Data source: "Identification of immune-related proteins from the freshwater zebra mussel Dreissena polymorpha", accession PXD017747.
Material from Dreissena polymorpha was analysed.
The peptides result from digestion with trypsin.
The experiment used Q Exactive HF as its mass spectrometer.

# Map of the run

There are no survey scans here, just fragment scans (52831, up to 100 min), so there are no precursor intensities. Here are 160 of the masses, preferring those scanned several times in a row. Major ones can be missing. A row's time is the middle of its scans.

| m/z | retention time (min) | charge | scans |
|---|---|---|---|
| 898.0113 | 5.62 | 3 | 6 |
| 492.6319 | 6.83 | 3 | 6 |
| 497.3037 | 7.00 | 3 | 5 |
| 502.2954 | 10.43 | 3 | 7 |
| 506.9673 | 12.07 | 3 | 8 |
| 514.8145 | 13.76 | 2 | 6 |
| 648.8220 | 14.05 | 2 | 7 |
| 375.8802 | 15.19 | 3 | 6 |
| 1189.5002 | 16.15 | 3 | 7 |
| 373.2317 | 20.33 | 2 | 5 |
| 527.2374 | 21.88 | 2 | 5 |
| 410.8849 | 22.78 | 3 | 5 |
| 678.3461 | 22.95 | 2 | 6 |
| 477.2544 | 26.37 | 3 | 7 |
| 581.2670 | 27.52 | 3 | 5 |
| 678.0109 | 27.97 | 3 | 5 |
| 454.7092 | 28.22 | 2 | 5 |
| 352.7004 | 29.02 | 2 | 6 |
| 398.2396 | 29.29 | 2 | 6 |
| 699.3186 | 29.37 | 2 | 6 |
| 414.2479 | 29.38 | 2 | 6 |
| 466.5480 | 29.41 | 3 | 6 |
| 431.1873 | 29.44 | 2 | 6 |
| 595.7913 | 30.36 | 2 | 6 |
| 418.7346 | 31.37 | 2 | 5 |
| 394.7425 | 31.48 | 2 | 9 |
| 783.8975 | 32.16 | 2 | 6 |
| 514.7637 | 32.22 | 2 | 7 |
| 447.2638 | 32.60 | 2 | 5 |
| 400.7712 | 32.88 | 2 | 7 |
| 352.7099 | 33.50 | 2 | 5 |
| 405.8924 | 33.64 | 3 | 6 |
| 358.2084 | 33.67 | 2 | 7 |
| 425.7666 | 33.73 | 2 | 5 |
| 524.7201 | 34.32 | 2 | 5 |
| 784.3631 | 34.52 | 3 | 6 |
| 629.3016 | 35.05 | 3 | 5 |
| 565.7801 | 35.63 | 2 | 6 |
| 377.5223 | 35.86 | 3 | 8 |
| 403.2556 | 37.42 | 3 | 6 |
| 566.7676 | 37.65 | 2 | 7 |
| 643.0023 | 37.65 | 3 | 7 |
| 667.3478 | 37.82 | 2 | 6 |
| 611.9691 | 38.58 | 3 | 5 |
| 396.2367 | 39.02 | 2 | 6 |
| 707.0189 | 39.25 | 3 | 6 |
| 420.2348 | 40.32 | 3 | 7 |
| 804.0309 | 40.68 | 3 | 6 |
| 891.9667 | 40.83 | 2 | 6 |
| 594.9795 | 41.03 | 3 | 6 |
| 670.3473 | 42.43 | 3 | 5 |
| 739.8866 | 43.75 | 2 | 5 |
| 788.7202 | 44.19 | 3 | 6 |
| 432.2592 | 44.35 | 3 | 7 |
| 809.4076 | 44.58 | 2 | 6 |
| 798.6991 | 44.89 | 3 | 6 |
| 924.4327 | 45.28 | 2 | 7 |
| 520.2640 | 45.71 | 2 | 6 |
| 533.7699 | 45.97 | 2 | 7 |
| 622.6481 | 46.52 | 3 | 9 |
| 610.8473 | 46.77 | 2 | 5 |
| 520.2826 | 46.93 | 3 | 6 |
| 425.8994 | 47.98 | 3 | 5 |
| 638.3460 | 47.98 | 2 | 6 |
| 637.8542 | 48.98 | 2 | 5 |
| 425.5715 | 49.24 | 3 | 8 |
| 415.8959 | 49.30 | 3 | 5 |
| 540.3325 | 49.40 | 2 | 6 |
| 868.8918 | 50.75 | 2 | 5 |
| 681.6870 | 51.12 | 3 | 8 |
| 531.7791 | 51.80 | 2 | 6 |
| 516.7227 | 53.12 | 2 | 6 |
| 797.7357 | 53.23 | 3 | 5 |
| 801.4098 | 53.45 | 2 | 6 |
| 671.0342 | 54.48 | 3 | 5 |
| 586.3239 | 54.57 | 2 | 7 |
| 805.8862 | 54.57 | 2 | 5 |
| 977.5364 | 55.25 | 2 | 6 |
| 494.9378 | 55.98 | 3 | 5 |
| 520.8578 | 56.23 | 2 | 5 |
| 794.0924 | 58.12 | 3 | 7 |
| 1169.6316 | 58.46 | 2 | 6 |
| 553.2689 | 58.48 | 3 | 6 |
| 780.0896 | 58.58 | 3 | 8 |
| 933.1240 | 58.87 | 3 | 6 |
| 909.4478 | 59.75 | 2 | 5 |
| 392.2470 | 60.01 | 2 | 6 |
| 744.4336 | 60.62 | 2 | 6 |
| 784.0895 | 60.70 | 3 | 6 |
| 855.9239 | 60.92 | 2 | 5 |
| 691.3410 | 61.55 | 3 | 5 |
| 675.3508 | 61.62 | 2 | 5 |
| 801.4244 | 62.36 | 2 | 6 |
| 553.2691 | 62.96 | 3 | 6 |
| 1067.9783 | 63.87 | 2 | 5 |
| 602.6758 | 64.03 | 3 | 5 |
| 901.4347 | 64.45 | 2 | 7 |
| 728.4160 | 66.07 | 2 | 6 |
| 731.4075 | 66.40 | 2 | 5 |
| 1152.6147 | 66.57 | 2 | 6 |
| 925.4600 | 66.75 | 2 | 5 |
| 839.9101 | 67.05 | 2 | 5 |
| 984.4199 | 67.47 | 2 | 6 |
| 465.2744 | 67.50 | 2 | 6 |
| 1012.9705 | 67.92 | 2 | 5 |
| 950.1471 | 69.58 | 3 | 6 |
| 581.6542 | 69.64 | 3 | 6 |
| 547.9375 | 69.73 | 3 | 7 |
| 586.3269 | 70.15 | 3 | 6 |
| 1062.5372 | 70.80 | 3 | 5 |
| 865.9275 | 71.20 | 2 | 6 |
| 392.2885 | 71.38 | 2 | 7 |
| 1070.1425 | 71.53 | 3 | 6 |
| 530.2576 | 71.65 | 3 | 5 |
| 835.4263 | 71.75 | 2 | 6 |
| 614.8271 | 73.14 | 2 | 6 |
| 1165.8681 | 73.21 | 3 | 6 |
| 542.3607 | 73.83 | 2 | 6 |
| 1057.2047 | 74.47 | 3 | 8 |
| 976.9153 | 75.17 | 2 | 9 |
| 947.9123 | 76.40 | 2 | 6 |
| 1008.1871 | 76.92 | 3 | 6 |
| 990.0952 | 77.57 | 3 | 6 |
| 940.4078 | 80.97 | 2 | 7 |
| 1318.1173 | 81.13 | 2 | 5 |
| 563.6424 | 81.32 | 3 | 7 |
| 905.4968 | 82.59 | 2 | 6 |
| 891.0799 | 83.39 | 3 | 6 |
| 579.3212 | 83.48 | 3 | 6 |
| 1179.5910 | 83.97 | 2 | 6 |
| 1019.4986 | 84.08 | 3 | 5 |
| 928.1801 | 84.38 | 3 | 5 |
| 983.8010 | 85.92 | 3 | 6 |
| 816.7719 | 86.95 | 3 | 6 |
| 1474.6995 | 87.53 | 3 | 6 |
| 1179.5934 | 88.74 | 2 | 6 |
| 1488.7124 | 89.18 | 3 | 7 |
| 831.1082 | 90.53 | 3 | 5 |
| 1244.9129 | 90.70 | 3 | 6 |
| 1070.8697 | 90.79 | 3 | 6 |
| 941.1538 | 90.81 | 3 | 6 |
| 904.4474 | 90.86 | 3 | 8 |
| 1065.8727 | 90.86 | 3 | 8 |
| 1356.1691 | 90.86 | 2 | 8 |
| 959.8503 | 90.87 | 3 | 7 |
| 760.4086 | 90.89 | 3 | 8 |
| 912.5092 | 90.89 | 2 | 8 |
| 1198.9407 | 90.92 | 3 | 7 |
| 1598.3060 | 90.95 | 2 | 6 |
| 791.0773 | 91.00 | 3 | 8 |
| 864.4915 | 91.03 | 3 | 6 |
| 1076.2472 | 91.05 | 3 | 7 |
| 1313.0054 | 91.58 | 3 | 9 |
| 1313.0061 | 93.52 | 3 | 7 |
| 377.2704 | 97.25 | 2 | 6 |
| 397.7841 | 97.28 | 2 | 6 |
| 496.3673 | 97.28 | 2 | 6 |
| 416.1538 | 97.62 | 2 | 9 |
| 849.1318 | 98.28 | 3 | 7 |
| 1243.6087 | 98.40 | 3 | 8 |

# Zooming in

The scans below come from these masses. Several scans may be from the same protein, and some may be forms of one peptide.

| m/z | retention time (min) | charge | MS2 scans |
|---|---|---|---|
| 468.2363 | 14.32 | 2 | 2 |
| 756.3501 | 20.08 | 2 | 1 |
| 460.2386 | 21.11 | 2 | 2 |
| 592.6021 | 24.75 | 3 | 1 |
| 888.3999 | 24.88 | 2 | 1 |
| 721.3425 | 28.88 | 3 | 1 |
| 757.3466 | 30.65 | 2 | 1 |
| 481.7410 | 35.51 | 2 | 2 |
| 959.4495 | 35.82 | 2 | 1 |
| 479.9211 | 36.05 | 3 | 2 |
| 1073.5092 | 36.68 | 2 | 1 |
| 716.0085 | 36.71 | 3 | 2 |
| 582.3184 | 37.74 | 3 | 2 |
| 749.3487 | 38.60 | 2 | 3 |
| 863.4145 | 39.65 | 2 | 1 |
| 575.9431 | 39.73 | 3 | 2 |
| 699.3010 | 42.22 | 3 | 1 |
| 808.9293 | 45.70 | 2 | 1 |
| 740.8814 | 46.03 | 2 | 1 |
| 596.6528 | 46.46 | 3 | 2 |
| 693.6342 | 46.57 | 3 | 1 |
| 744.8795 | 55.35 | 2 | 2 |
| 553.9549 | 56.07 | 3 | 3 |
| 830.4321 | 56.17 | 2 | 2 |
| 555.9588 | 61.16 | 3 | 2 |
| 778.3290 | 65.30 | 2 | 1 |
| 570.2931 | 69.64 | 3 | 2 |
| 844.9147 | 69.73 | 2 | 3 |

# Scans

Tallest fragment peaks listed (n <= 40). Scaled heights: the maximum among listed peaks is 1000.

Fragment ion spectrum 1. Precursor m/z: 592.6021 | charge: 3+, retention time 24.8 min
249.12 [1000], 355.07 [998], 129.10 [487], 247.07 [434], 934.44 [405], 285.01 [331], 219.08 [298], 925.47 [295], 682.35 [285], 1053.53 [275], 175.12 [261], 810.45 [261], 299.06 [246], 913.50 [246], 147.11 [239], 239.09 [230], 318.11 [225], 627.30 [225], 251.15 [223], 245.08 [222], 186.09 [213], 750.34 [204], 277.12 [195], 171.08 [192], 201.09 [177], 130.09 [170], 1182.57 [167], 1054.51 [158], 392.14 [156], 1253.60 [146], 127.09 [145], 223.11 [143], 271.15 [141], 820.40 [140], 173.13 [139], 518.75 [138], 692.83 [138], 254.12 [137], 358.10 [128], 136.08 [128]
Best candidate: FEDMAEQDKSRYEK [very high]
Fragment ions:
| m/z | ion |
|---|---|
| 129.10 | y(1)-H2O |
| 130.09 | y(1)-NH3 |
| 136.08 | Imm-Y |
| 147.11 | y(1) |
| 249.12 | a(2) |
| 277.12 | b(2) |
| 318.11 | internal-DMA |
| 392.14 | b(3) |
| 518.75 | y(8)-NH3^2+ |
| 627.30 | y(10)^2+ |
| 682.35 | y(5) |
| 692.83 | y(11)^2+ |
| 750.34 | y(12)^2+ |
| 810.45 | y(6) |
| 925.47 | y(7) |
| 1053.53 | y(8) |
| 1182.57 | y(9) |
| 1253.60 | y(10) |

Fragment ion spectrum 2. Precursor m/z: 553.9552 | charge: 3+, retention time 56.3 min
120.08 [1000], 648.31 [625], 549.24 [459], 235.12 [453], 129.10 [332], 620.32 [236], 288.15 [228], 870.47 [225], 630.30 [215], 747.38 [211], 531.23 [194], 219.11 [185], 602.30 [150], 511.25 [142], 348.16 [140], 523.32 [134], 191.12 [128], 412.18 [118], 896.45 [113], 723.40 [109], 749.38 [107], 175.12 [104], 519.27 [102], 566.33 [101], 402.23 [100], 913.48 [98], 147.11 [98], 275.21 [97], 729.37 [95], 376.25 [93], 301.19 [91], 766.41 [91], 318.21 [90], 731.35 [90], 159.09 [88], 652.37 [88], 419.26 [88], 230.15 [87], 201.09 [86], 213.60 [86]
Best candidate: HPAENVVFAEFTK(carb)K [high]
Fragment ions:
| m/z | ion |
|---|---|
| 120.08 | Imm-F |
| 129.10 | y(1)-H2O |
| 147.11 | y(1) |
| 191.12 | internal-FA-CO |
| 201.09 | internal-AE |
| 219.11 | internal-FA |
| 235.12 | b(2) |
| 288.15 | b(3)-H2O |
| 301.19 | y(2)-NH3 |
| 318.21 | y(2) |
| 348.16 | internal-FAE |
| 402.23 | y(3)-NH3 |
| 412.18 | internal-PAEN |
| 419.26 | y(3) |
| 511.25 | internal-PAENV |
| 531.23 | b(5)-H2O |
| 549.24 | b(5) |
| 566.33 | y(4) |
| 620.32 | a(6) |
| 630.30 | b(6)-H2O |
| 648.31 | b(6) |
| 729.37 | b(7)-H2O |
| 747.38 | b(7) |
| 749.38 | y(6)-NH3 |
| 766.41 | y(6) |
| 896.45 | y(7)-NH3 |
| 913.48 | y(7) |

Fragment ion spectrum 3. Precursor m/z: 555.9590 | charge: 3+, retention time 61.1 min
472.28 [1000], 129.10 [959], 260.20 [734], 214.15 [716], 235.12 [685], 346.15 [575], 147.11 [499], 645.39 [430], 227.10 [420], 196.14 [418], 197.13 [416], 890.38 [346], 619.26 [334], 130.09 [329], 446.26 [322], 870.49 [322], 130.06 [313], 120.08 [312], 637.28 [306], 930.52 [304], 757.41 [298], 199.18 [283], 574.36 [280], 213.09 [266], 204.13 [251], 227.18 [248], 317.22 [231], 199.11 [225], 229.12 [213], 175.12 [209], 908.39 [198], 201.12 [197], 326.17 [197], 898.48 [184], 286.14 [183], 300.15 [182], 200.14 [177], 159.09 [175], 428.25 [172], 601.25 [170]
Best candidate: HPEWSVGDIAKELGK [very high]
Fragment ions:
| m/z | ion |
|---|---|
| 129.10 | y(1)-H2O |
| 130.09 | y(1)-NH3 |
| 147.11 | y(1) |
| 159.09 | Imm-W |
| 204.13 | y(2) |
| 235.12 | b(2) |
| 286.14 | internal-GDI |
| 300.15 | internal-DIA |
| 317.22 | y(3) |
| 346.15 | b(3)-H2O |
| 428.25 | y(4)-H2O |
| 446.26 | y(4) |
| 574.36 | y(5) |
| 619.26 | b(5)-H2O |
| 637.28 | b(5) |
| 645.39 | y(6) |
| 890.38 | b(8)-H2O |
| 908.39 | b(8) |
| 930.52 | y(9) |

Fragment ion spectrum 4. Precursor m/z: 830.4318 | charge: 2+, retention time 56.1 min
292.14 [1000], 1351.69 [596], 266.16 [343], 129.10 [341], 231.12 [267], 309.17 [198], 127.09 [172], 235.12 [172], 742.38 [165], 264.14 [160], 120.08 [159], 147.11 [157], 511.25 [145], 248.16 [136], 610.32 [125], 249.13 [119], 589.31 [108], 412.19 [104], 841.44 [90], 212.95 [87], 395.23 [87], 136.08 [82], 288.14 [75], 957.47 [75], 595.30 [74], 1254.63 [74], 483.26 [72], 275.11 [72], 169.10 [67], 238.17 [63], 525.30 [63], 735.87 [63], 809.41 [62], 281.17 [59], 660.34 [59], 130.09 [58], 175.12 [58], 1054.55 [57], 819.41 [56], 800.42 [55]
Best candidate: K(carb)HPAENVVFAEFTK [high]
Fragment ions:
| m/z | ion |
|---|---|
| 120.08 | Imm-F |
| 129.10 | y(1)-H2O |
| 130.09 | y(1)-NH3 |
| 147.11 | y(1) |
| 169.10 | internal-PA |
| 235.12 | internal-HP |
| 248.16 | y(2) |
| 281.17 | a(2) |
| 292.14 | b(2)-NH3 |
| 309.17 | b(2) |
| 395.23 | y(3) |
| 412.19 | internal-PAEN |
| 511.25 | internal-PAENV |
| 595.30 | y(5) |
| 610.32 | internal-PAENVV |
| 735.87 | y(13)-H2O^2+ |
| 742.38 | y(6) |
| 819.41 | b(7) |
| 841.44 | y(7) |
| 1054.55 | y(9) |
| 1254.63 | y(11) |
| 1351.69 | y(12) |

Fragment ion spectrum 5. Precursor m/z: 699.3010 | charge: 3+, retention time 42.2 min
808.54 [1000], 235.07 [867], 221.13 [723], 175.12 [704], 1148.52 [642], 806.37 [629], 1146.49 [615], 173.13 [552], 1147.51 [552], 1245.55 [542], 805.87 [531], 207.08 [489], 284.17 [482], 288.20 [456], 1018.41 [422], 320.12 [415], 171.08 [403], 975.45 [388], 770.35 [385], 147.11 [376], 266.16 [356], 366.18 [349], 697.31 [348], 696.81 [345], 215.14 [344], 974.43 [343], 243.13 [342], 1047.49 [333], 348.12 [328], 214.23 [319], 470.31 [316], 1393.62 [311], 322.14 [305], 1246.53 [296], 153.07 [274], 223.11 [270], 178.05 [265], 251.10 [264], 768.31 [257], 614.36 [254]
Best candidate: M(ox)SSYAFFVQC(cam)C(cam)REEHK isolated at M+1 [very high]
Fragment ions:
| m/z | ion |
|---|---|
| 147.11 | y(1) |
| 171.08 | b(2)-CH4SO |
| 207.08 | a(2) |
| 235.07 | b(2) |
| 266.16 | y(2)-H2O |
| 284.17 | y(2) |
| 322.14 | internal-SYA |
| 366.18 | internal-AFF |
| 696.81 | y(10)^2+ |
| 697.31 | y(10)^2+ isotope |
| 768.31 | b(12)-H2O^2+ |
| 770.35 | y(11)^2+ |
| 805.87 | y(12)^2+ |
| 974.43 | y(15)^2+ |
| 1018.41 | y(7) |
| 1146.49 | y(8) |
| 1245.55 | y(9) |

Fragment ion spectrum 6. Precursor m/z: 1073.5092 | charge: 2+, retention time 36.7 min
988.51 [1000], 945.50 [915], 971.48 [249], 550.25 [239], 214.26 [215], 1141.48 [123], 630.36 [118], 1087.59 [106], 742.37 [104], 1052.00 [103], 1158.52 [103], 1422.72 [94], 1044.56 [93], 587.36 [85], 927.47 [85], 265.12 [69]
Best candidate: YEKEMTNYVPSSSPTGK(carb)GK [very low]
Fragment ions:
| m/z | ion |
|---|---|
| 265.12 | a(2) |
| 550.25 | b(4) |
| 630.36 | y(6) |
| 927.47 | y(17)^2+ |
| 971.48 | y(10)-NH3 |
| 988.51 | y(10) |
| 1087.59 | y(11) |
| 1141.48 | b(9)-NH3 |
| 1158.52 | b(9) |

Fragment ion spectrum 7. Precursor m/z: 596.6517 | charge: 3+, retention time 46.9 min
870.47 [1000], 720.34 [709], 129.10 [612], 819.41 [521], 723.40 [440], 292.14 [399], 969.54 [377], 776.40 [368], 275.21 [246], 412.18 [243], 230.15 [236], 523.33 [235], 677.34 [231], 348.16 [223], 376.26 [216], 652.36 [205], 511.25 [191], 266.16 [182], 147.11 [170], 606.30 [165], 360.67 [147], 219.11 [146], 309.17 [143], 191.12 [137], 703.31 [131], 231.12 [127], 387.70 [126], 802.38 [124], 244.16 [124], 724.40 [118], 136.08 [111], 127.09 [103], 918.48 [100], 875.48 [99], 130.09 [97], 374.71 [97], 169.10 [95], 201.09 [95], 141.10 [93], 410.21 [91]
Relative to scan 4, the neutral mass is about 128.08 Da heavier. Recurring here: that scan's b(2), b(7) and y(1). Moved by the same mass: scan 4's y(3) to 523.33 (y(4) here), y(5) to 723.40 (y(6) here), y(6) to 870.47 (y(7) here), y(7) to 969.54 (y(8) here).
Best candidate: K(carb)HPAENVVFAEFTKK [moderate]; alternatively (carb)-KHPAENVVFAEFTKK [very low]
The doubt is over which residue is modified.
Fragment ions (top candidate):
| m/z | ion |
|---|---|
| 129.10 | y(1)-H2O |
| 130.09 | y(1)-NH3 |
| 141.10 | internal-PA-CO |
| 147.11 | y(1) |
| 169.10 | internal-PA |
| 191.12 | internal-FA-CO |
| 201.09 | internal-AE |
| 219.11 | internal-FA |
| 230.15 | internal-TK |
| 275.21 | y(2) |
| 292.14 | b(2)-NH3 |
| 309.17 | b(2) |
| 348.16 | internal-FAE |
| 360.67 | b(6)^2+ |
| 376.26 | y(3) |
| 410.21 | b(7)^2+ |
| 412.18 | internal-PAEN |
| 511.25 | internal-PAENV |
| 523.33 | y(4) |
| 606.30 | b(5) |
| 652.36 | y(5) |
| 703.31 | b(6)-NH3 |
| 720.34 | b(6) |
| 723.40 | y(6) |
| 802.38 | b(7)-NH3 |
| 819.41 | b(7) |
| 870.47 | y(7) |
| 918.48 | b(8) |
| 969.54 | y(8) |

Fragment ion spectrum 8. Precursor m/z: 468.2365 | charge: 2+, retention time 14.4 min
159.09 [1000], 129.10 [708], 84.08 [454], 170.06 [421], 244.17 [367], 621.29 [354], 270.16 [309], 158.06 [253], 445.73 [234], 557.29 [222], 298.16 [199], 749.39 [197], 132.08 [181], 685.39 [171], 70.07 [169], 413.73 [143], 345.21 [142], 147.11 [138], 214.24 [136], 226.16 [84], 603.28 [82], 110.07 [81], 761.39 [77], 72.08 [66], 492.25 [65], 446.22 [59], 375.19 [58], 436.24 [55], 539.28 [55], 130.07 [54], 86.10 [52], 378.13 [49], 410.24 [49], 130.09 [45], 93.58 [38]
Best candidate: WKEM(ox)TPK [very high]
Fragment ions:
| m/z | ion |
|---|---|
| 70.07 | Imm-P |
| 84.08 | Imm-K-NH3 |
| 129.10 | y(1)-H2O |
| 130.09 | y(1)-NH3 |
| 147.11 | y(1) |
| 159.09 | Imm-W |
| 226.16 | y(2)-H2O |
| 244.17 | y(2) |
| 298.16 | b(2)-NH3 |
| 345.21 | y(3) |
| 375.19 | y(6)^2+ |
| 378.13 | internal-EM(ox)T |
| 436.24 | parent-CH4SO^2+ |
| 492.25 | y(4) |
| 557.29 | y(5)-CH4SO |
| 603.28 | y(5)-H2O |
| 621.29 | y(5) |
| 685.39 | y(6)-CH4SO |
| 749.39 | y(6) |

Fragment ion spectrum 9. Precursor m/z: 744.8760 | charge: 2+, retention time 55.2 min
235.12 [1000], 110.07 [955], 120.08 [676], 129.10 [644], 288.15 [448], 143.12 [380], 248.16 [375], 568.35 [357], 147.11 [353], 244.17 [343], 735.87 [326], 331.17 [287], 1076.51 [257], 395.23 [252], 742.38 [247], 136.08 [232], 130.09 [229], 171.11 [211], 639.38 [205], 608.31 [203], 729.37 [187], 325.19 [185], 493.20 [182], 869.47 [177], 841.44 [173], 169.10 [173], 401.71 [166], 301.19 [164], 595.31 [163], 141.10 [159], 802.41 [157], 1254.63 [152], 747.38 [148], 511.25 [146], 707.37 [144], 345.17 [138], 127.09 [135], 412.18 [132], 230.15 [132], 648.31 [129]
Compared with scan 2, the neutral mass is about 171.11 Da lighter. Shared peaks include that scan's b(2), b(6), b(7) and y(1). Moved by the same mass: that scan's y(3) to 248.16 (y(2) here), y(4) to 395.23 (y(3) here), y(6) to 595.31 (y(5) here), y(7) to 742.38 (y(6) here).
Best candidate: HPAENVVFAEFTK [very high]
Fragment ions:
| m/z | ion |
|---|---|
| 110.07 | Imm-H |
| 120.08 | Imm-F |
| 129.10 | y(1)-H2O |
| 130.09 | y(1)-NH3 |
| 141.10 | internal-PA-CO |
| 147.11 | y(1) |
| 169.10 | internal-PA |
| 230.15 | y(2)-H2O |
| 235.12 | b(2) |
| 248.16 | y(2) |
| 288.15 | b(3)-H2O |
| 395.23 | y(3) |
| 412.18 | internal-PAEN |
| 511.25 | internal-PAENV |
| 595.31 | y(5) |
| 648.31 | b(6) |
| 729.37 | b(7)-H2O |
| 735.87 | parent-H2O^2+ |
| 742.38 | y(6) |
| 747.38 | b(7) |
| 841.44 | y(7) |
| 1076.51 | b(10)-H2O |
| 1254.63 | y(11) |

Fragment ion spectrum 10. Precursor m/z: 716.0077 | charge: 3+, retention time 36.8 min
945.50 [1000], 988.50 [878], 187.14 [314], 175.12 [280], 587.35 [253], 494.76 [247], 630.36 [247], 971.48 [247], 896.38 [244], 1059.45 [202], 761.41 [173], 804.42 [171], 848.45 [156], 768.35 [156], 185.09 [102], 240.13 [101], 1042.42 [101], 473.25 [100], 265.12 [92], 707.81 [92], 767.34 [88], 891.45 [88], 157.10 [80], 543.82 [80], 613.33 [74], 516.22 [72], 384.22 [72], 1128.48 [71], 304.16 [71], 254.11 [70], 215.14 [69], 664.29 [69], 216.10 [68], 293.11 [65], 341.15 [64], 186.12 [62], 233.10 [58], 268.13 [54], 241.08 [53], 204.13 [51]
Best candidate: YEKEMTNYVPSSSPTGK(carb)GK [high]
Fragment ions:
| m/z | ion |
|---|---|
| 157.10 | internal-PS-CO |
| 185.09 | internal-PS |
| 186.12 | y(2)-H2O |
| 204.13 | y(2) |
| 216.10 | internal-TN |
| 233.10 | internal-MT |
| 265.12 | a(2) |
| 293.11 | b(2) |
| 341.15 | b(5)^2+ |
| 494.76 | y(10)^2+ |
| 613.33 | y(6)-NH3 |
| 630.36 | y(6) |
| 804.42 | y(8) |
| 891.45 | y(9) |
| 896.38 | b(7) |
| 971.48 | y(10)-NH3 |
| 988.50 | y(10) |
| 1042.42 | b(8)-NH3 |
| 1059.45 | b(8) |

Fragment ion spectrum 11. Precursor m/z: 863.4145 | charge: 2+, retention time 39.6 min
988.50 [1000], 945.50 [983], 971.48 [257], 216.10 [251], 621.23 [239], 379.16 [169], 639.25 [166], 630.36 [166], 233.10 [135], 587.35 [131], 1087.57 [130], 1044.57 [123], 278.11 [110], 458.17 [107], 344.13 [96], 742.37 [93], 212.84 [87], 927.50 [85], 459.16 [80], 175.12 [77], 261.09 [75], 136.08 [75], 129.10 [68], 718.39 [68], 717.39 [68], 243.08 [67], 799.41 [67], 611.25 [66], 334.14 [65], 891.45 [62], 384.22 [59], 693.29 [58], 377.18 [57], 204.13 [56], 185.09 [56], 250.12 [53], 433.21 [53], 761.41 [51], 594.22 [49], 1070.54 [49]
Best candidate: EMTNYVPSSSPTGK(carb)GK [low]
Fragment ions:
| m/z | ion |
|---|---|
| 129.10 | y(1)-H2O |
| 136.08 | Imm-Y |
| 185.09 | internal-PS |
| 204.13 | y(2) |
| 216.10 | internal-TN |
| 233.10 | a(2) |
| 243.08 | b(2)-H2O |
| 250.12 | internal-NY-CO |
| 261.09 | b(2) |
| 278.11 | internal-NY |
| 344.13 | b(3)-H2O |
| 377.18 | internal-NYV |
| 379.16 | internal-TNY |
| 458.17 | b(4)-H2O |
| 459.16 | b(4)-NH3 |
| 611.25 | a(5) |
| 621.23 | b(5)-H2O |
| 630.36 | y(6) |
| 639.25 | b(5) |
| 717.39 | y(7) |
| 891.45 | y(9) |
| 971.48 | y(10)-NH3 |
| 988.50 | y(10) |
| 1070.54 | y(11)-NH3 |
| 1087.57 | y(11) |

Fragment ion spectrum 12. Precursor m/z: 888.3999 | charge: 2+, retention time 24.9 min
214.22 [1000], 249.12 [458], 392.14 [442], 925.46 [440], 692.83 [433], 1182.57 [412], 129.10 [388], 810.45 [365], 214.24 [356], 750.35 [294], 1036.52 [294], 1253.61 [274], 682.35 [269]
The same neutral mass as scan 1, at another charge and at about the same time. Shared peaks include that scan's b(3), y(5), y(6), y(7), y(9), y(10), y(11)^2+ and y(12)^2+.
Best candidate: FEDMAEQDKSRYEK [very high]
Fragment ions:
| m/z | ion |
|---|---|
| 129.10 | y(1)-H2O |
| 249.12 | a(2) |
| 392.14 | b(3) |
| 682.35 | y(5) |
| 692.83 | y(11)^2+ |
| 750.35 | y(12)^2+ |
| 810.45 | y(6) |
| 925.46 | y(7) |
| 1036.52 | y(8)-NH3 |
| 1182.57 | y(9) |
| 1253.61 | y(10) |

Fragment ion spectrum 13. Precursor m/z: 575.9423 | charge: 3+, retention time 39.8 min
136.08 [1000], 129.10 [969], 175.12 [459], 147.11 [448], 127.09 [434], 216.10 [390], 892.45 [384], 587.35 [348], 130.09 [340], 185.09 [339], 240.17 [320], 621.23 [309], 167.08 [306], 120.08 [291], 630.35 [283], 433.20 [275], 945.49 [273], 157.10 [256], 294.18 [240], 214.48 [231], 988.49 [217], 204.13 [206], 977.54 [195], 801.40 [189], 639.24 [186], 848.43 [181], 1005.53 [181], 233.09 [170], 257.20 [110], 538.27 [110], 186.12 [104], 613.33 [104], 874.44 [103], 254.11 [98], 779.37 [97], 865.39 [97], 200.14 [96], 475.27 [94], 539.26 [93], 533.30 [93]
Best candidate: EMTNYVPSSSPTGK(carb)GK [low]
Fragment ions:
| m/z | ion |
|---|---|
| 129.10 | y(1)-H2O |
| 130.09 | y(1)-NH3 |
| 136.08 | Imm-Y |
| 147.11 | y(1) |
| 186.12 | y(2)-H2O |
| 204.13 | y(2) |
| 233.09 | a(2) |
| 533.30 | y(5) |
| 613.33 | y(6)-NH3 |
| 621.23 | b(5)-H2O |
| 630.35 | y(6) |
| 639.24 | b(5) |
| 988.49 | y(10) |

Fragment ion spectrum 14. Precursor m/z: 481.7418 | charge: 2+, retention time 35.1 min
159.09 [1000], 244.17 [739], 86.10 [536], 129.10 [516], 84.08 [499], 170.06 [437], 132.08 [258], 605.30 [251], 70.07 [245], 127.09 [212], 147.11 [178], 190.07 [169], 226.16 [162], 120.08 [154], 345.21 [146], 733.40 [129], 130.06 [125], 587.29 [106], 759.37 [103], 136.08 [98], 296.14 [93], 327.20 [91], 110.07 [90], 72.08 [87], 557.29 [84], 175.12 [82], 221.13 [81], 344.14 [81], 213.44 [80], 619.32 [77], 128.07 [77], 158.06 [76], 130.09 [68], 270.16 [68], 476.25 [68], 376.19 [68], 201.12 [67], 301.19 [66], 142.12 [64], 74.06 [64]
Against scan 8, this peptide measures about 27.01 Da heavier. Recurring here: scan 8's y(1), y(2) and y(3).
Best candidate: WK(carb)EMTPK [moderate]; alternatively (carb)-WKEMTPK [very low]
The doubt is over which residue is modified.
Fragment ions (top candidate):
| m/z | ion |
|---|---|
| 70.07 | Imm-P |
| 74.06 | Imm-T |
| 84.08 | Imm-K-NH3 |
| 129.10 | y(1)-H2O |
| 130.09 | y(1)-NH3 |
| 147.11 | y(1) |
| 159.09 | Imm-W |
| 226.16 | y(2)-H2O |
| 244.17 | y(2) |
| 327.20 | y(3)-H2O |
| 345.21 | y(3) |
| 476.25 | y(4) |
| 587.29 | y(5)-H2O |
| 605.30 | y(5) |
| 759.37 | y(6)-NH3 |

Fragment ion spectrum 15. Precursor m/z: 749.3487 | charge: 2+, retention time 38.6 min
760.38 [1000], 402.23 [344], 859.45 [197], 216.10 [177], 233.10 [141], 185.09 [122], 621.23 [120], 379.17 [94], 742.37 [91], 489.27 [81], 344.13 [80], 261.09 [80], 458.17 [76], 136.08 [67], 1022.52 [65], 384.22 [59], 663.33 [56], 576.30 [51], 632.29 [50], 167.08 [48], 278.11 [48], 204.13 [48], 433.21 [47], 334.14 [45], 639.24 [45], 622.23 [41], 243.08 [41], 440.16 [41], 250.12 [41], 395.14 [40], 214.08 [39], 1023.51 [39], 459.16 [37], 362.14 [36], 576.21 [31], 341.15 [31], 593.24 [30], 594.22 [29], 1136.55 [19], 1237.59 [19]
Best candidate: EMTNYVPSSSPTGK [very high]
Fragment ions:
| m/z | ion |
|---|---|
| 136.08 | Imm-Y |
| 167.08 | internal-PS-H2O |
| 185.09 | internal-PS |
| 204.13 | y(2) |
| 216.10 | internal-TN |
| 233.10 | a(2) |
| 243.08 | b(2)-H2O |
| 250.12 | internal-NY-CO |
| 261.09 | b(2) |
| 278.11 | internal-NY |
| 334.14 | a(3) |
| 344.13 | b(3)-H2O |
| 362.14 | b(3) |
| 384.22 | y(4)-H2O |
| 402.23 | y(4) |
| 458.17 | b(4)-H2O |
| 459.16 | b(4)-NH3 |
| 489.27 | y(5) |
| 576.30 | y(6) |
| 621.23 | b(5)-H2O |
| 639.24 | b(5) |
| 663.33 | y(7) |
| 742.37 | y(8)-H2O |
| 760.38 | y(8) |
| 859.45 | y(9) |
| 1022.52 | y(10) |
| 1136.55 | y(11) |
| 1237.59 | y(12) |

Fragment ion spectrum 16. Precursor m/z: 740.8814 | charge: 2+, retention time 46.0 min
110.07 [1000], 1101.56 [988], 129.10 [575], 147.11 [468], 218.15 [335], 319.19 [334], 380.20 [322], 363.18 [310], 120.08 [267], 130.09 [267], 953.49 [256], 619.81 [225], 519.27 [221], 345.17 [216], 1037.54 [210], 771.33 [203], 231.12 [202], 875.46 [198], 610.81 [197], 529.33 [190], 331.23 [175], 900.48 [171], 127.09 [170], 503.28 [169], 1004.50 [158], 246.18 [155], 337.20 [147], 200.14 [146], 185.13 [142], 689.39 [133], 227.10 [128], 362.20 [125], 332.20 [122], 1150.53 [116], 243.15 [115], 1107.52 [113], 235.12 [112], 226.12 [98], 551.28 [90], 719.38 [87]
Best candidate: AK(carb)HPEWSVGDIAK [moderate]; alternatively (carb)-AKHPEWSVGDIAK [very low]
The doubt is over which residue is modified.
Fragment ions (top candidate):
| m/z | ion |
|---|---|
| 110.07 | Imm-H |
| 129.10 | y(1)-H2O |
| 130.09 | y(1)-NH3 |
| 147.11 | y(1) |
| 185.13 | internal-IA |
| 200.14 | y(2)-H2O |
| 218.15 | y(2) |
| 226.12 | b(2)-NH3 |
| 227.10 | internal-PE |
| 235.12 | internal-HP |
| 243.15 | b(2) |
| 331.23 | y(3) |
| 362.20 | b(3)-H2O |
| 363.18 | b(3)-NH3 |
| 380.20 | b(3) |
| 503.28 | y(5) |
| 551.28 | y(10)^2+ |
| 610.81 | y(11)-H2O^2+ |
| 619.81 | y(11)^2+ |
| 689.39 | y(7) |
| 875.46 | y(8) |
| 1004.50 | y(9) |
| 1101.56 | y(10) |
| 1150.53 | b(10) |

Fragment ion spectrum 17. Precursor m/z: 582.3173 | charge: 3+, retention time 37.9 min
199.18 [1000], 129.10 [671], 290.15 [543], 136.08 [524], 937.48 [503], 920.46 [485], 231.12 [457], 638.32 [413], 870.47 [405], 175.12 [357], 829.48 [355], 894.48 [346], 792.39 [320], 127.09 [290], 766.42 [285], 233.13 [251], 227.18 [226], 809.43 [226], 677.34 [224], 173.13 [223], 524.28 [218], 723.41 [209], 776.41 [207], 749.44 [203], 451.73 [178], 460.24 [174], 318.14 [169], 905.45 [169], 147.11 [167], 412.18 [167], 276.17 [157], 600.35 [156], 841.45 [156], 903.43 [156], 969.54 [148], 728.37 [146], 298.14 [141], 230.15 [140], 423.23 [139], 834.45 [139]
Best candidate: KHPAENVVFAEFTKK [high]
Fragment ions:
| m/z | ion |
|---|---|
| 129.10 | y(1)-H2O |
| 147.11 | y(1) |
| 677.34 | b(6) |
| 723.41 | y(6) |
| 776.41 | b(7) |
| 870.47 | y(7) |
| 969.54 | y(8) |

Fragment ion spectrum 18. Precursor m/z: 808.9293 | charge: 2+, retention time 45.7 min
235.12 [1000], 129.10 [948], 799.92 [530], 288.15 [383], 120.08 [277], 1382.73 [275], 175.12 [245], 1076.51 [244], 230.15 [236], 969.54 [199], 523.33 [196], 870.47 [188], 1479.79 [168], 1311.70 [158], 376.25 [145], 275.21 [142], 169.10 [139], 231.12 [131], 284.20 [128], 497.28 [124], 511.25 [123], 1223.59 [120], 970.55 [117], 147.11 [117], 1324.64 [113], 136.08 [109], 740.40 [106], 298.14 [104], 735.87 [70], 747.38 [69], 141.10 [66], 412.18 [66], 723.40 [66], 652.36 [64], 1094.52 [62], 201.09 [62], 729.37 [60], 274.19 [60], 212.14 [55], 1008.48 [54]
Compared with scan 2, this peptide measures about 43.00 Da lighter. The peaks in common include scan 2's b(2), b(7) and y(1). Moved by the same mass: scan 2's y(2) to 275.21, y(3) to 376.25, y(4) to 523.33, y(6) to 723.40, y(7) to 870.47.
Best candidate: HPAENVVFAEFTKK [very high]
Fragment ions:
| m/z | ion |
|---|---|
| 120.08 | Imm-F |
| 129.10 | y(1)-H2O |
| 141.10 | internal-PA-CO |
| 147.11 | y(1) |
| 169.10 | internal-PA |
| 201.09 | internal-AE |
| 212.14 | internal-TK-H2O |
| 230.15 | internal-TK |
| 235.12 | b(2) |
| 275.21 | y(2) |
| 288.15 | b(3)-H2O |
| 298.14 | internal-PAE |
| 376.25 | y(3) |
| 412.18 | internal-PAEN |
| 511.25 | internal-PAENV |
| 523.33 | y(4) |
| 652.36 | y(5) |
| 723.40 | y(6) |
| 729.37 | b(7)-H2O |
| 735.87 | b(13)^2+ |
| 740.40 | y(13)^2+ |
| 747.38 | b(7) |
| 799.92 | parent-H2O^2+ |
| 870.47 | y(7) |
| 969.54 | y(8) |
| 1076.51 | b(10)-H2O |
| 1094.52 | b(10) |
| 1223.59 | b(11)-H2O |
| 1311.70 | y(11) |
| 1324.64 | b(12)-H2O |
| 1382.73 | y(12) |
| 1479.79 | y(13) |

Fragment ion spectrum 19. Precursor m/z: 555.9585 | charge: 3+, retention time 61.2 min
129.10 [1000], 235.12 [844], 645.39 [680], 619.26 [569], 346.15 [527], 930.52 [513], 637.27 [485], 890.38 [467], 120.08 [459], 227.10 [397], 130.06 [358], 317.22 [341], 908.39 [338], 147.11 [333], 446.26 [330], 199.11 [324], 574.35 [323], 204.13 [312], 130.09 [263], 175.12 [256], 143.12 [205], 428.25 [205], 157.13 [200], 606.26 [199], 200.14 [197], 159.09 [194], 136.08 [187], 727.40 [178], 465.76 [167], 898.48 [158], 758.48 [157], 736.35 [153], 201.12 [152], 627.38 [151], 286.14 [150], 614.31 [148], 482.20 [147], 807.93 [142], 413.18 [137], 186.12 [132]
The same precursor as scan 3 and at about the same time. Shared peaks include that scan's b(8), y(1), y(2), y(3), y(4), y(5), y(6) and y(9).
Best candidate: HPEWSVGDIAKELGK [very high]
Fragment ions:
| m/z | ion |
|---|---|
| 129.10 | y(1)-H2O |
| 130.09 | y(1)-NH3 |
| 147.11 | y(1) |
| 159.09 | Imm-W |
| 186.12 | y(2)-H2O |
| 199.11 | internal-PE-CO |
| 200.14 | internal-AK |
| 204.13 | y(2) |
| 227.10 | internal-PE |
| 235.12 | b(2) |
| 286.14 | internal-GDI |
| 317.22 | y(3) |
| 346.15 | b(3)-H2O |
| 413.18 | internal-PEW |
| 428.25 | y(4)-H2O |
| 446.26 | y(4) |
| 465.76 | y(9)^2+ |
| 574.35 | y(5) |
| 619.26 | b(5)-H2O |
| 627.38 | y(6)-H2O |
| 637.27 | b(5) |
| 645.39 | y(6) |
| 736.35 | b(6) |
| 758.48 | y(7) |
| 890.38 | b(8)-H2O |
| 908.39 | b(8) |
| 930.52 | y(9) |

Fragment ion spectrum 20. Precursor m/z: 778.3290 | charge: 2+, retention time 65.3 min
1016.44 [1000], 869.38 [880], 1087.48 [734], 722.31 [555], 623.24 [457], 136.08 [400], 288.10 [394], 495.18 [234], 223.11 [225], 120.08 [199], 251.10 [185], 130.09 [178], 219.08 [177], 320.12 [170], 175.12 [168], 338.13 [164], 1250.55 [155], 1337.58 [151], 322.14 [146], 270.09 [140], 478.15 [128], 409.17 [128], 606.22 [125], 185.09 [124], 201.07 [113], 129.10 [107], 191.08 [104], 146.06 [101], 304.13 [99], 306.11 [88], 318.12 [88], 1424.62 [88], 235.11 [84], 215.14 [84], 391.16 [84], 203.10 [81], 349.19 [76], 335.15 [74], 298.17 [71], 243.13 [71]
Best candidate: MSSYAFFVQC(cam)C(cam)R [very high]
Fragment ions:
| m/z | ion |
|---|---|
| 120.08 | Imm-F |
| 136.08 | Imm-Y |
| 175.12 | y(1) |
| 191.08 | a(2) |
| 201.07 | b(2)-H2O |
| 219.08 | b(2) |
| 223.11 | internal-SY-CO |
| 235.11 | internal-YA |
| 251.10 | internal-SY |
| 288.10 | b(3)-H2O |
| 304.13 | internal-SYA-H2O |
| 306.11 | b(3) |
| 318.12 | y(2)-NH3 |
| 320.12 | internal-SSY-H2O |
| 322.14 | internal-SYA |
| 335.15 | y(2) |
| 338.13 | internal-SSY |
| 409.17 | internal-SSYA |
| 478.15 | y(3)-NH3 |
| 495.18 | y(3) |
| 606.22 | y(4)-NH3 |
| 623.24 | y(4) |
| 722.31 | y(5) |
| 869.38 | y(6) |
| 1016.44 | y(7) |
| 1087.48 | y(8) |
| 1250.55 | y(9) |
| 1337.58 | y(10) |

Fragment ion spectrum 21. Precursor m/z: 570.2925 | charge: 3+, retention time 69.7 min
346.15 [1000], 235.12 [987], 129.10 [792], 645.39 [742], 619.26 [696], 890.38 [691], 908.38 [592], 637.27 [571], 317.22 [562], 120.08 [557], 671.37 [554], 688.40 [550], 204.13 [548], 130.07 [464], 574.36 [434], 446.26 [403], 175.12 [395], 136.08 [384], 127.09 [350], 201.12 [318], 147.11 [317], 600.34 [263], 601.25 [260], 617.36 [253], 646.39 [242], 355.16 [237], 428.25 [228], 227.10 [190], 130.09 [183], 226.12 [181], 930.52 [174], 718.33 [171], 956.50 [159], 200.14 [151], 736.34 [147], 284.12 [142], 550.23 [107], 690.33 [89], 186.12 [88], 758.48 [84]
Relative to scan 3, the neutral mass is about 43.00 Da heavier. Shared peaks include that scan's b(2), b(5), b(8), y(1), y(2), y(3) and y(4). Shifted by that mass: scan 3's y(5) to 617.36, y(6) to 688.40.
Best candidate: HPEWSVGDIAK(carb)ELGK [high]
Fragment ions:
| m/z | ion |
|---|---|
| 129.10 | y(1)-H2O |
| 130.09 | y(1)-NH3 |
| 147.11 | y(1) |
| 186.12 | y(2)-H2O |
| 204.13 | y(2) |
| 227.10 | internal-PE |
| 235.12 | b(2) |
| 317.22 | y(3) |
| 346.15 | b(3)-H2O |
| 428.25 | y(4)-H2O |
| 446.26 | y(4) |
| 550.23 | b(4) |
| 600.34 | y(5)-NH3 |
| 617.36 | y(5) |
| 619.26 | b(5)-H2O |
| 637.27 | b(5) |
| 671.37 | y(6)-NH3 |
| 688.40 | y(6) |
| 718.33 | b(6)-H2O |
| 736.34 | b(6) |
| 890.38 | b(8)-H2O |
| 908.38 | b(8) |
| 956.50 | y(9)-NH3 |

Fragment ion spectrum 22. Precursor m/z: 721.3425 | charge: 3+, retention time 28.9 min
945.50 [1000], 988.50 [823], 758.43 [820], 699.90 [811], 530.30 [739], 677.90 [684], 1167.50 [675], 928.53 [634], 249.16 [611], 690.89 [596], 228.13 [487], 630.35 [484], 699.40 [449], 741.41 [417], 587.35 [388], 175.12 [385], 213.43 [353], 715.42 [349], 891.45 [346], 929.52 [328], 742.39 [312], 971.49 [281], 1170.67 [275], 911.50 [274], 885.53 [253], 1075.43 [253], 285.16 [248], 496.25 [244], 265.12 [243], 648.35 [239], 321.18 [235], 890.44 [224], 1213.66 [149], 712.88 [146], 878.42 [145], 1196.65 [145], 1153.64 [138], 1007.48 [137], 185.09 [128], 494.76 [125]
Best candidate: YEKEM(ox)TNYVPSSSPTGK(carb)GK [very low]; alternatively YEKEM(ox)TNYVPSSSPTGKGK(carb) [very low]
The doubt is over which residue is modified.
Fragment ions (top candidate):
| m/z | ion |
|---|---|
| 265.12 | a(2) |
| 494.76 | y(10)^2+ |
| 630.35 | y(6) |
| 891.45 | y(9) |
| 971.49 | y(10)-NH3 |
| 988.50 | y(10) |
| 1075.43 | b(8) |

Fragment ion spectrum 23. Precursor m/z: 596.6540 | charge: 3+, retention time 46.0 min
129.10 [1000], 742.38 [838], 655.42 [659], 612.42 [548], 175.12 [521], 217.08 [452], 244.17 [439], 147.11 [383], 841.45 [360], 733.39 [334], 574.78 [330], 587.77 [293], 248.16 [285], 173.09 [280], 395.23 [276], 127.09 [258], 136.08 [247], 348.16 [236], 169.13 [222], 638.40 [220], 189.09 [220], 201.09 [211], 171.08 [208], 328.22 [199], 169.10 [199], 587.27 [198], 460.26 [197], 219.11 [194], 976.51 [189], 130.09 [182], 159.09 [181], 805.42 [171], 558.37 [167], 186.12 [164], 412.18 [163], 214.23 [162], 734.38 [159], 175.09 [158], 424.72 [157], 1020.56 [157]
Compared with scan 4, the neutral mass is about 128.09 Da heavier. Shared peaks include that scan's y(1), y(2), y(3), y(6) and y(7).
Best candidate: K(carb)KHPAENVVFAEFTK [moderate]; alternatively KK(carb)HPAENVVFAEFTK [very low]
The doubt is over which residue is modified.
Fragment ions (top candidate):
| m/z | ion |
|---|---|
| 129.10 | y(1)-H2O |
| 130.09 | y(1)-NH3 |
| 147.11 | y(1) |
| 248.16 | y(2) |
| 348.16 | internal-FAE |
| 395.23 | y(3) |
| 412.18 | internal-PAEN |
| 424.72 | b(7)^2+ |
| 460.26 | internal-NVVF |
| 742.38 | y(6) |
| 841.45 | y(7) |

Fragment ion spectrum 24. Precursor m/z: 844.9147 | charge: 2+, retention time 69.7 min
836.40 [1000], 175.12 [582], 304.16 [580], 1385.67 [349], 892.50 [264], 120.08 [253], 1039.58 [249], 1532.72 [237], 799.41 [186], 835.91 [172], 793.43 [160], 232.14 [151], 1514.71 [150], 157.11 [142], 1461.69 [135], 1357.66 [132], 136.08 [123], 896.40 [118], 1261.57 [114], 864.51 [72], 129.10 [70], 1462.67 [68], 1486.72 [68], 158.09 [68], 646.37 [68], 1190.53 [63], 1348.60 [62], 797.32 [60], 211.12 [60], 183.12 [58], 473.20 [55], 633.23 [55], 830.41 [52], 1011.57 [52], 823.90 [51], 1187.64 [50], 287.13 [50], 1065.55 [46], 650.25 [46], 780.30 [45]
Best candidate: RALSAFFVFC(cam)GEER [very high]
Fragment ions:
| m/z | ion |
|---|---|
| 120.08 | Imm-F |
| 157.11 | y(1)-H2O |
| 158.09 | y(1)-NH3 |
| 175.12 | y(1) |
| 211.12 | b(2)-NH3 |
| 287.13 | y(2)-NH3 |
| 304.16 | y(2) |
| 473.20 | y(4)-NH3 |
| 633.23 | y(5)-NH3 |
| 646.37 | b(6) |
| 650.25 | y(5) |
| 780.30 | y(6)-NH3 |
| 793.43 | b(7) |
| 797.32 | y(6) |
| 835.91 | parent-H2O^2+ |
| 836.40 | parent-NH3^2+ |
| 864.51 | a(8) |
| 892.50 | b(8) |
| 896.40 | y(7) |
| 1011.57 | a(9) |
| 1039.58 | b(9) |
| 1190.53 | y(9) |
| 1261.57 | y(10) |
| 1348.60 | y(11) |
| 1357.66 | a(12) |
| 1385.67 | b(12) |
| 1461.69 | y(12) |
| 1486.72 | a(13) |
| 1514.71 | b(13) |
| 1532.72 | y(13) |

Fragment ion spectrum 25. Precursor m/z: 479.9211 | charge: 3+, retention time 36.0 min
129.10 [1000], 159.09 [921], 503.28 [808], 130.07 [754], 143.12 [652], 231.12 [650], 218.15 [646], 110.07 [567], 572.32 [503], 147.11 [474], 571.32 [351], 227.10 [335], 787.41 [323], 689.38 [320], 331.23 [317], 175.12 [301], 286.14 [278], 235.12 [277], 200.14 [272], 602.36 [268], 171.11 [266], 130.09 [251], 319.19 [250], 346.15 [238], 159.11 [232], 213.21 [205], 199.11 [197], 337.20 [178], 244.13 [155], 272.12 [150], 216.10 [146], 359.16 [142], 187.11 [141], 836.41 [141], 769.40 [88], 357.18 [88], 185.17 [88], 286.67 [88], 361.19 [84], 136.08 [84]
Best candidate: AKHPEWSVGDIAK [very high]
Fragment ions:
| m/z | ion |
|---|---|
| 110.07 | Imm-H |
| 129.10 | y(1)-H2O |
| 130.09 | y(1)-NH3 |
| 147.11 | y(1) |
| 159.09 | Imm-W |
| 159.11 | internal-SV-CO |
| 187.11 | internal-SV |
| 199.11 | internal-PE-CO |
| 200.14 | b(2) |
| 218.15 | y(2) |
| 227.10 | internal-PE |
| 235.12 | internal-HP |
| 244.13 | internal-SVG |
| 272.12 | internal-VGD |
| 286.14 | internal-GDI |
| 319.19 | b(3)-H2O |
| 331.23 | y(3) |
| 337.20 | b(3) |
| 357.18 | internal-GDIA |
| 359.16 | internal-SVGD |
| 503.28 | y(5) |
| 602.36 | y(6) |
| 689.38 | y(7) |
| 836.41 | b(7) |

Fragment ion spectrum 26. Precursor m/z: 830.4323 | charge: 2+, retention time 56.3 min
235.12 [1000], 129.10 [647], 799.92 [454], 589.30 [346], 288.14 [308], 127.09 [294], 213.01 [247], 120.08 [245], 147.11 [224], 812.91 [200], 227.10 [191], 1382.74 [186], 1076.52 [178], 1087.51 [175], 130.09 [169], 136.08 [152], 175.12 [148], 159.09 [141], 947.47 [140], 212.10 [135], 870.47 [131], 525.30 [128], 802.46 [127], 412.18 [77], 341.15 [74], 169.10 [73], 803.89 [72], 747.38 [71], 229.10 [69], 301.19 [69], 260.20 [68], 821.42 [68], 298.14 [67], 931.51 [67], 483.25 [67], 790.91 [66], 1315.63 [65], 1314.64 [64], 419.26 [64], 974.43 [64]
Best candidate: HPAENVVFAEFTK(carb)K [low]
Fragment ions:
| m/z | ion |
|---|---|
| 120.08 | Imm-F |
| 129.10 | y(1)-H2O |
| 130.09 | y(1)-NH3 |
| 147.11 | y(1) |
| 235.12 | b(2) |
| 288.14 | b(3)-H2O |
| 298.14 | internal-PAE |
| 301.19 | y(2)-NH3 |
| 412.18 | internal-PAEN |
| 419.26 | y(3) |
| 747.38 | b(7) |
| 821.42 | parent-H2O^2+ |
| 947.47 | b(9)-H2O |
| 1076.52 | b(10)-H2O |

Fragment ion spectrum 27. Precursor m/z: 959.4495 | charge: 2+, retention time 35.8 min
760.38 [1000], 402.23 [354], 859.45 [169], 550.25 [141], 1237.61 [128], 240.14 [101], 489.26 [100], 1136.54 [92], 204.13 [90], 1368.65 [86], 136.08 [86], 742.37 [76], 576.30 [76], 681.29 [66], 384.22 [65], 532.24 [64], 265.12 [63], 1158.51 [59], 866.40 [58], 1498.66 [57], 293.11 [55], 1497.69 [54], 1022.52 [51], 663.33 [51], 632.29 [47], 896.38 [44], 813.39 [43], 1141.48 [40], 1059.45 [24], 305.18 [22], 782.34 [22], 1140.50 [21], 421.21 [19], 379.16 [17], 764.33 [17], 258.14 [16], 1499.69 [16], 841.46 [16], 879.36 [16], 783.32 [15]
Relative to scan 15, the neutral mass is about 420.20 Da heavier. The peaks in common include scan 15's y(5), y(6), y(7), y(8), y(9), y(10), y(11) and y(12). Shifted by that mass: scan 15's b(2) to 681.29 (b(5) here), b(3) to 782.34 (b(6) here), b(5) to 1059.45 (b(8) here).
Best candidate: YEKEMTNYVPSSSPTGK [very high]
Fragment ions:
| m/z | ion |
|---|---|
| 136.08 | Imm-Y |
| 204.13 | y(2) |
| 240.14 | internal-EK-H2O |
| 258.14 | internal-EK |
| 265.12 | a(2) |
| 293.11 | b(2) |
| 305.18 | y(3) |
| 379.16 | internal-TNY |
| 384.22 | y(4)-H2O |
| 402.23 | y(4) |
| 421.21 | b(3) |
| 489.26 | y(5) |
| 532.24 | b(4)-H2O |
| 550.25 | b(4) |
| 576.30 | y(6) |
| 663.33 | y(7) |
| 681.29 | b(5) |
| 742.37 | y(8)-H2O |
| 760.38 | y(8) |
| 764.33 | b(6)-H2O |
| 782.34 | b(6) |
| 813.39 | y(15)^2+ |
| 859.45 | y(9) |
| 879.36 | b(7)-NH3 |
| 896.38 | b(7) |
| 1022.52 | y(10) |
| 1059.45 | b(8) |
| 1136.54 | y(11) |
| 1140.50 | b(9)-H2O |
| 1141.48 | b(9)-NH3 |
| 1158.51 | b(9) |
| 1237.61 | y(12) |
| 1368.65 | y(13) |
| 1497.69 | y(14) |
| 1498.66 | b(13)-H2O |

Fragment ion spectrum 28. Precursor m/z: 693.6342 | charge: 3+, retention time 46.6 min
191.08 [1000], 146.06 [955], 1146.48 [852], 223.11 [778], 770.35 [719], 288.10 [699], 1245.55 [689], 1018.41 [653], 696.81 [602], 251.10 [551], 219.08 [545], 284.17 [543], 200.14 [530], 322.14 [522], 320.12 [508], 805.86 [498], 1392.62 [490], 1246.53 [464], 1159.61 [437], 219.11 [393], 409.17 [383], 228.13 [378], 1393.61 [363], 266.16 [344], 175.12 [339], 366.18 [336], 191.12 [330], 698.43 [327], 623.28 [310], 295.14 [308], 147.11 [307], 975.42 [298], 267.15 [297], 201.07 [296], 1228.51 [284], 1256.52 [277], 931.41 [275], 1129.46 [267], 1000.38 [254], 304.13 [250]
Compared with scan 20, the neutral mass is about 523.24 Da heavier. Shared peaks include that scan's b(2). Shifted by that mass: that scan's y(3) to 1018.41 (y(7) here), y(4) to 1146.48 (y(8) here), y(5) to 1245.55 (y(9) here), y(6) to 1392.62 (y(10) here).
Best candidate: MSSYAFFVQC(cam)C(cam)REEHK [very high]
Fragment ions:
| m/z | ion |
|---|---|
| 147.11 | y(1) |
| 191.08 | a(2) |
| 191.12 | internal-AF-CO |
| 200.14 | internal-VQ-CO |
| 201.07 | b(2)-H2O |
| 219.08 | b(2) |
| 219.11 | internal-AF |
| 223.11 | internal-SY-CO |
| 228.13 | internal-VQ |
| 251.10 | internal-SY |
| 266.16 | y(2)-H2O |
| 267.15 | y(2)-NH3 |
| 284.17 | y(2) |
| 288.10 | b(3)-H2O |
| 295.14 | internal-FF |
| 304.13 | internal-SYA-H2O |
| 322.14 | internal-SYA |
| 366.18 | internal-AFF |
| 409.17 | internal-SSYA |
| 623.28 | y(9)^2+ |
| 696.81 | y(10)^2+ |
| 770.35 | y(11)^2+ |
| 805.86 | y(12)^2+ |
| 1018.41 | y(7) |
| 1129.46 | y(8)-NH3 |
| 1146.48 | y(8) |
| 1228.51 | y(9)-NH3 |
| 1245.55 | y(9) |
| 1392.62 | y(10) |

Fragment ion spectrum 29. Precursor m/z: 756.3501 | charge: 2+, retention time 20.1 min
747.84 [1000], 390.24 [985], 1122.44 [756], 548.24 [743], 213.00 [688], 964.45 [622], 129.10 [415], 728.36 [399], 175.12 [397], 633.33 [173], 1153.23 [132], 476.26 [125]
Best candidate: RFEDMAEQDKSR [high]
Fragment ions:
| m/z | ion |
|---|---|
| 175.12 | y(1) |
| 390.24 | y(3) |
| 548.24 | b(4) |
| 633.33 | y(5) |
| 747.84 | parent-NH3^2+ |
| 964.45 | y(8) |
| 1122.44 | b(9) |

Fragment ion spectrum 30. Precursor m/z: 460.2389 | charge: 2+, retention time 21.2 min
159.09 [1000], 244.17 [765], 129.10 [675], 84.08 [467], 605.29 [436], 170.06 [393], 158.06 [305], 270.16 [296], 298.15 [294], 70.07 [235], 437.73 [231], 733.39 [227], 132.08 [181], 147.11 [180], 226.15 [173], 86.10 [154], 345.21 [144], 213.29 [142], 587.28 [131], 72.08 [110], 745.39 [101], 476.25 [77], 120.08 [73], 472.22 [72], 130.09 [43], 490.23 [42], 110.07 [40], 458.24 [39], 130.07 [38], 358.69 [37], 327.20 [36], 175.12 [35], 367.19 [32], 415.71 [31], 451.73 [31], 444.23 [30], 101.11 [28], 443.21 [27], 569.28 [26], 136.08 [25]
Compared with scan 8, this peptide measures about 16.00 Da lighter. Recurring here: that scan's y(1), y(2) and y(3). Moved by the same mass, divided by the ion's charge: that scan's y(4) to 476.25, y(5) to 605.29, y(6) to 733.39, y(6)^2+ to 367.19.
Best candidate: WKEMTPK [very high]
Fragment ions:
| m/z | ion |
|---|---|
| 70.07 | Imm-P |
| 84.08 | Imm-K-NH3 |
| 101.11 | Imm-K |
| 129.10 | y(1)-H2O |
| 130.09 | y(1)-NH3 |
| 147.11 | y(1) |
| 159.09 | Imm-W |
| 226.15 | y(2)-H2O |
| 244.17 | y(2) |
| 298.15 | b(2)-NH3 |
| 327.20 | y(3)-H2O |
| 345.21 | y(3) |
| 358.69 | y(6)-NH3^2+ |
| 367.19 | y(6)^2+ |
| 444.23 | b(3) |
| 451.73 | parent-NH3^2+ |
| 458.24 | y(4)-H2O |
| 476.25 | y(4) |
| 490.23 | internal-KEMT |
| 587.28 | y(5)-H2O |
| 605.29 | y(5) |
| 733.39 | y(6) |

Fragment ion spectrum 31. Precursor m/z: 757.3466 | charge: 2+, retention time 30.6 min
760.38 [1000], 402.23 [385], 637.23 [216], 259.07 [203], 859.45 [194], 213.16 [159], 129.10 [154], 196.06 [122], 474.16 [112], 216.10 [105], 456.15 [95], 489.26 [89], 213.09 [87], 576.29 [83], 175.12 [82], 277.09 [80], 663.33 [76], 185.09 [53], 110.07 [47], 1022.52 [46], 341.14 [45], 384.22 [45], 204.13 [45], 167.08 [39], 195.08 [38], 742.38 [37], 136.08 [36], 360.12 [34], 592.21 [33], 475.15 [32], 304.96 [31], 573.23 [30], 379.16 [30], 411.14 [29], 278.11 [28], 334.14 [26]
Compared with scan 15, this peptide measures about 16.00 Da heavier. Recurring here: scan 15's y(2), y(4), y(5), y(6), y(7), y(8), y(9) and y(10). Moved by the same mass: scan 15's b(2) to 277.09.
Best candidate: EM(ox)TNYVPSSSPTGK [very high]
Fragment ions:
| m/z | ion |
|---|---|
| 129.10 | y(1)-H2O |
| 136.08 | Imm-Y |
| 167.08 | internal-PS-H2O |
| 185.09 | internal-PS |
| 204.13 | y(2) |
| 213.09 | b(2)-CH4SO |
| 216.10 | internal-TN |
| 259.07 | b(2)-H2O |
| 277.09 | b(2) |
| 278.11 | internal-NY |
| 360.12 | b(3)-H2O |
| 379.16 | internal-TNY |
| 384.22 | y(4)-H2O |
| 402.23 | y(4) |
| 474.16 | b(4)-H2O |
| 475.15 | b(4)-NH3 |
| 489.26 | y(5) |
| 576.29 | y(6) |
| 637.23 | b(5)-H2O |
| 663.33 | y(7) |
| 742.38 | y(8)-H2O |
| 760.38 | y(8) |
| 859.45 | y(9) |
| 1022.52 | y(10) |

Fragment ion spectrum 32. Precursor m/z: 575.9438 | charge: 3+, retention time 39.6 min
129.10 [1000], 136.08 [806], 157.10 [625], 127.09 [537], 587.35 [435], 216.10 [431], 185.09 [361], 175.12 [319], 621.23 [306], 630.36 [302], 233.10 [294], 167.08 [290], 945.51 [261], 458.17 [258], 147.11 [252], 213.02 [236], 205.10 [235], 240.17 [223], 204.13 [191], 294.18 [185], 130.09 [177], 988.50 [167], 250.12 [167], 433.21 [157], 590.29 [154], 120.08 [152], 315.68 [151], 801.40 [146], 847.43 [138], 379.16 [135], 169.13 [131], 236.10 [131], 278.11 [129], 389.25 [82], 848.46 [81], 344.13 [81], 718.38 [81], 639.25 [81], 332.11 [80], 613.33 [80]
Best candidate: no reliable match

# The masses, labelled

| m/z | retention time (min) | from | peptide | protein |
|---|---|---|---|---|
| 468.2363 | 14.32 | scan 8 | WKEM(ox)TPK | HMG box domain-containing protein (A0A9D4QPJ6) |
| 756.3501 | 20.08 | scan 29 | RFEDMAEQDKSR | HMG box domain-containing protein (A0A9D4QPJ6) |
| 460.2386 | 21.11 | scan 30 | WKEMTPK | HMG box domain-containing protein (A0A9D4QPJ6) |
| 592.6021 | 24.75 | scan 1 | FEDMAEQDKSRYEK | HMG box domain-containing protein (A0A9D4QPJ6) |
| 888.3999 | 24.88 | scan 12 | FEDMAEQDKSRYEK | HMG box domain-containing protein (A0A9D4QPJ6) |
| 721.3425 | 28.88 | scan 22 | YEKEM(ox)TNYVPSSSPTGK(carb)GK (only a guess) | HMG box domain-containing protein (A0A9D4QPJ6), if the peptide is right |
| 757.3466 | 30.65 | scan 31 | EM(ox)TNYVPSSSPTGK | HMG box domain-containing protein (A0A9D4QPJ6) |
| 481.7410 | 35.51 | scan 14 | WK(carb)EMTPK (site uncertain) | HMG box domain-containing protein (A0A9D4QPJ6) |
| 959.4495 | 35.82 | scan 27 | YEKEMTNYVPSSSPTGK | HMG box domain-containing protein (A0A9D4QPJ6) |
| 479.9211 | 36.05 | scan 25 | AKHPEWSVGDIAK | HMG box domain-containing protein (A0A9D4QPJ6) |
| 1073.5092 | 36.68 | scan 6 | YEKEMTNYVPSSSPTGK(carb)GK (only a guess) | HMG box domain-containing protein (A0A9D4QPJ6), if the peptide is right |
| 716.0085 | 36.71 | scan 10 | YEKEMTNYVPSSSPTGK(carb)GK | HMG box domain-containing protein (A0A9D4QPJ6) |
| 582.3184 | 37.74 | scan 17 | KHPAENVVFAEFTKK | HMG box domain-containing protein (A0A9D4QPJ6) |
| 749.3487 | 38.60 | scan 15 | EMTNYVPSSSPTGK | HMG box domain-containing protein (A0A9D4QPJ6) |
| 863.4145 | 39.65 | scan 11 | EMTNYVPSSSPTGK(carb)GK (only a guess) | HMG box domain-containing protein (A0A9D4QPJ6), if the peptide is right |
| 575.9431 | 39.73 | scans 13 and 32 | EMTNYVPSSSPTGK(carb)GK (only a guess) | HMG box domain-containing protein (A0A9D4QPJ6), if the peptide is right |
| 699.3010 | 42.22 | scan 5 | M(ox)SSYAFFVQC(cam)C(cam)REEHK isolated at M+1 | HMG box domain-containing protein (A0A9D4QPJ6) |
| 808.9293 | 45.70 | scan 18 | HPAENVVFAEFTKK | HMG box domain-containing protein (A0A9D4QPJ6) |
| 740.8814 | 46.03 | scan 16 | AK(carb)HPEWSVGDIAK (site uncertain) | HMG box domain-containing protein (A0A9D4QPJ6) |
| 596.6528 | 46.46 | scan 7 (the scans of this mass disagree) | K(carb)HPAENVVFAEFTKK (site uncertain) | HMG box domain-containing protein (A0A9D4QPJ6) |
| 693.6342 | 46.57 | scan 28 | MSSYAFFVQC(cam)C(cam)REEHK | HMG box domain-containing protein (A0A9D4QPJ6) |
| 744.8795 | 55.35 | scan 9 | HPAENVVFAEFTK | HMG box domain-containing protein (A0A9D4QPJ6) |
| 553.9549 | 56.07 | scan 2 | HPAENVVFAEFTK(carb)K | HMG box domain-containing protein (A0A9D4QPJ6) |
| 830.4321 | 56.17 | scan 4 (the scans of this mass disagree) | K(carb)HPAENVVFAEFTK | HMG box domain-containing protein (A0A9D4QPJ6) |
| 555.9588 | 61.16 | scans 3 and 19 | HPEWSVGDIAKELGK | HMG box domain-containing protein (A0A9D4QPJ6) |
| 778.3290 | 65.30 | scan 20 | MSSYAFFVQC(cam)C(cam)R | HMG box domain-containing protein (A0A9D4QPJ6) |
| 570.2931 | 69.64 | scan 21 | HPEWSVGDIAK(carb)ELGK | HMG box domain-containing protein (A0A9D4QPJ6) |
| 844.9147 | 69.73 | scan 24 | RALSAFFVFC(cam)GEER | HMG box domain-containing protein (A0A9D4QPJ6) |

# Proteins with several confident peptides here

- Scans 1, 2, 3, 4, 5, 7, 8, 9, 10, 12, 14, 15, 16, 17, 18, 19, 20, 21, 23, 24, 25, 27, 28, 29, 30 and 31: 16 peptides of HMG box domain-containing protein (DPMN_112028, A0A9D4QPJ6). These scans cover residues 12-43, 48-54, 58-88, 99-112 and 117-133 of its 205 residues. Scans 6, 11, 13, 22 and 26 may belong here too.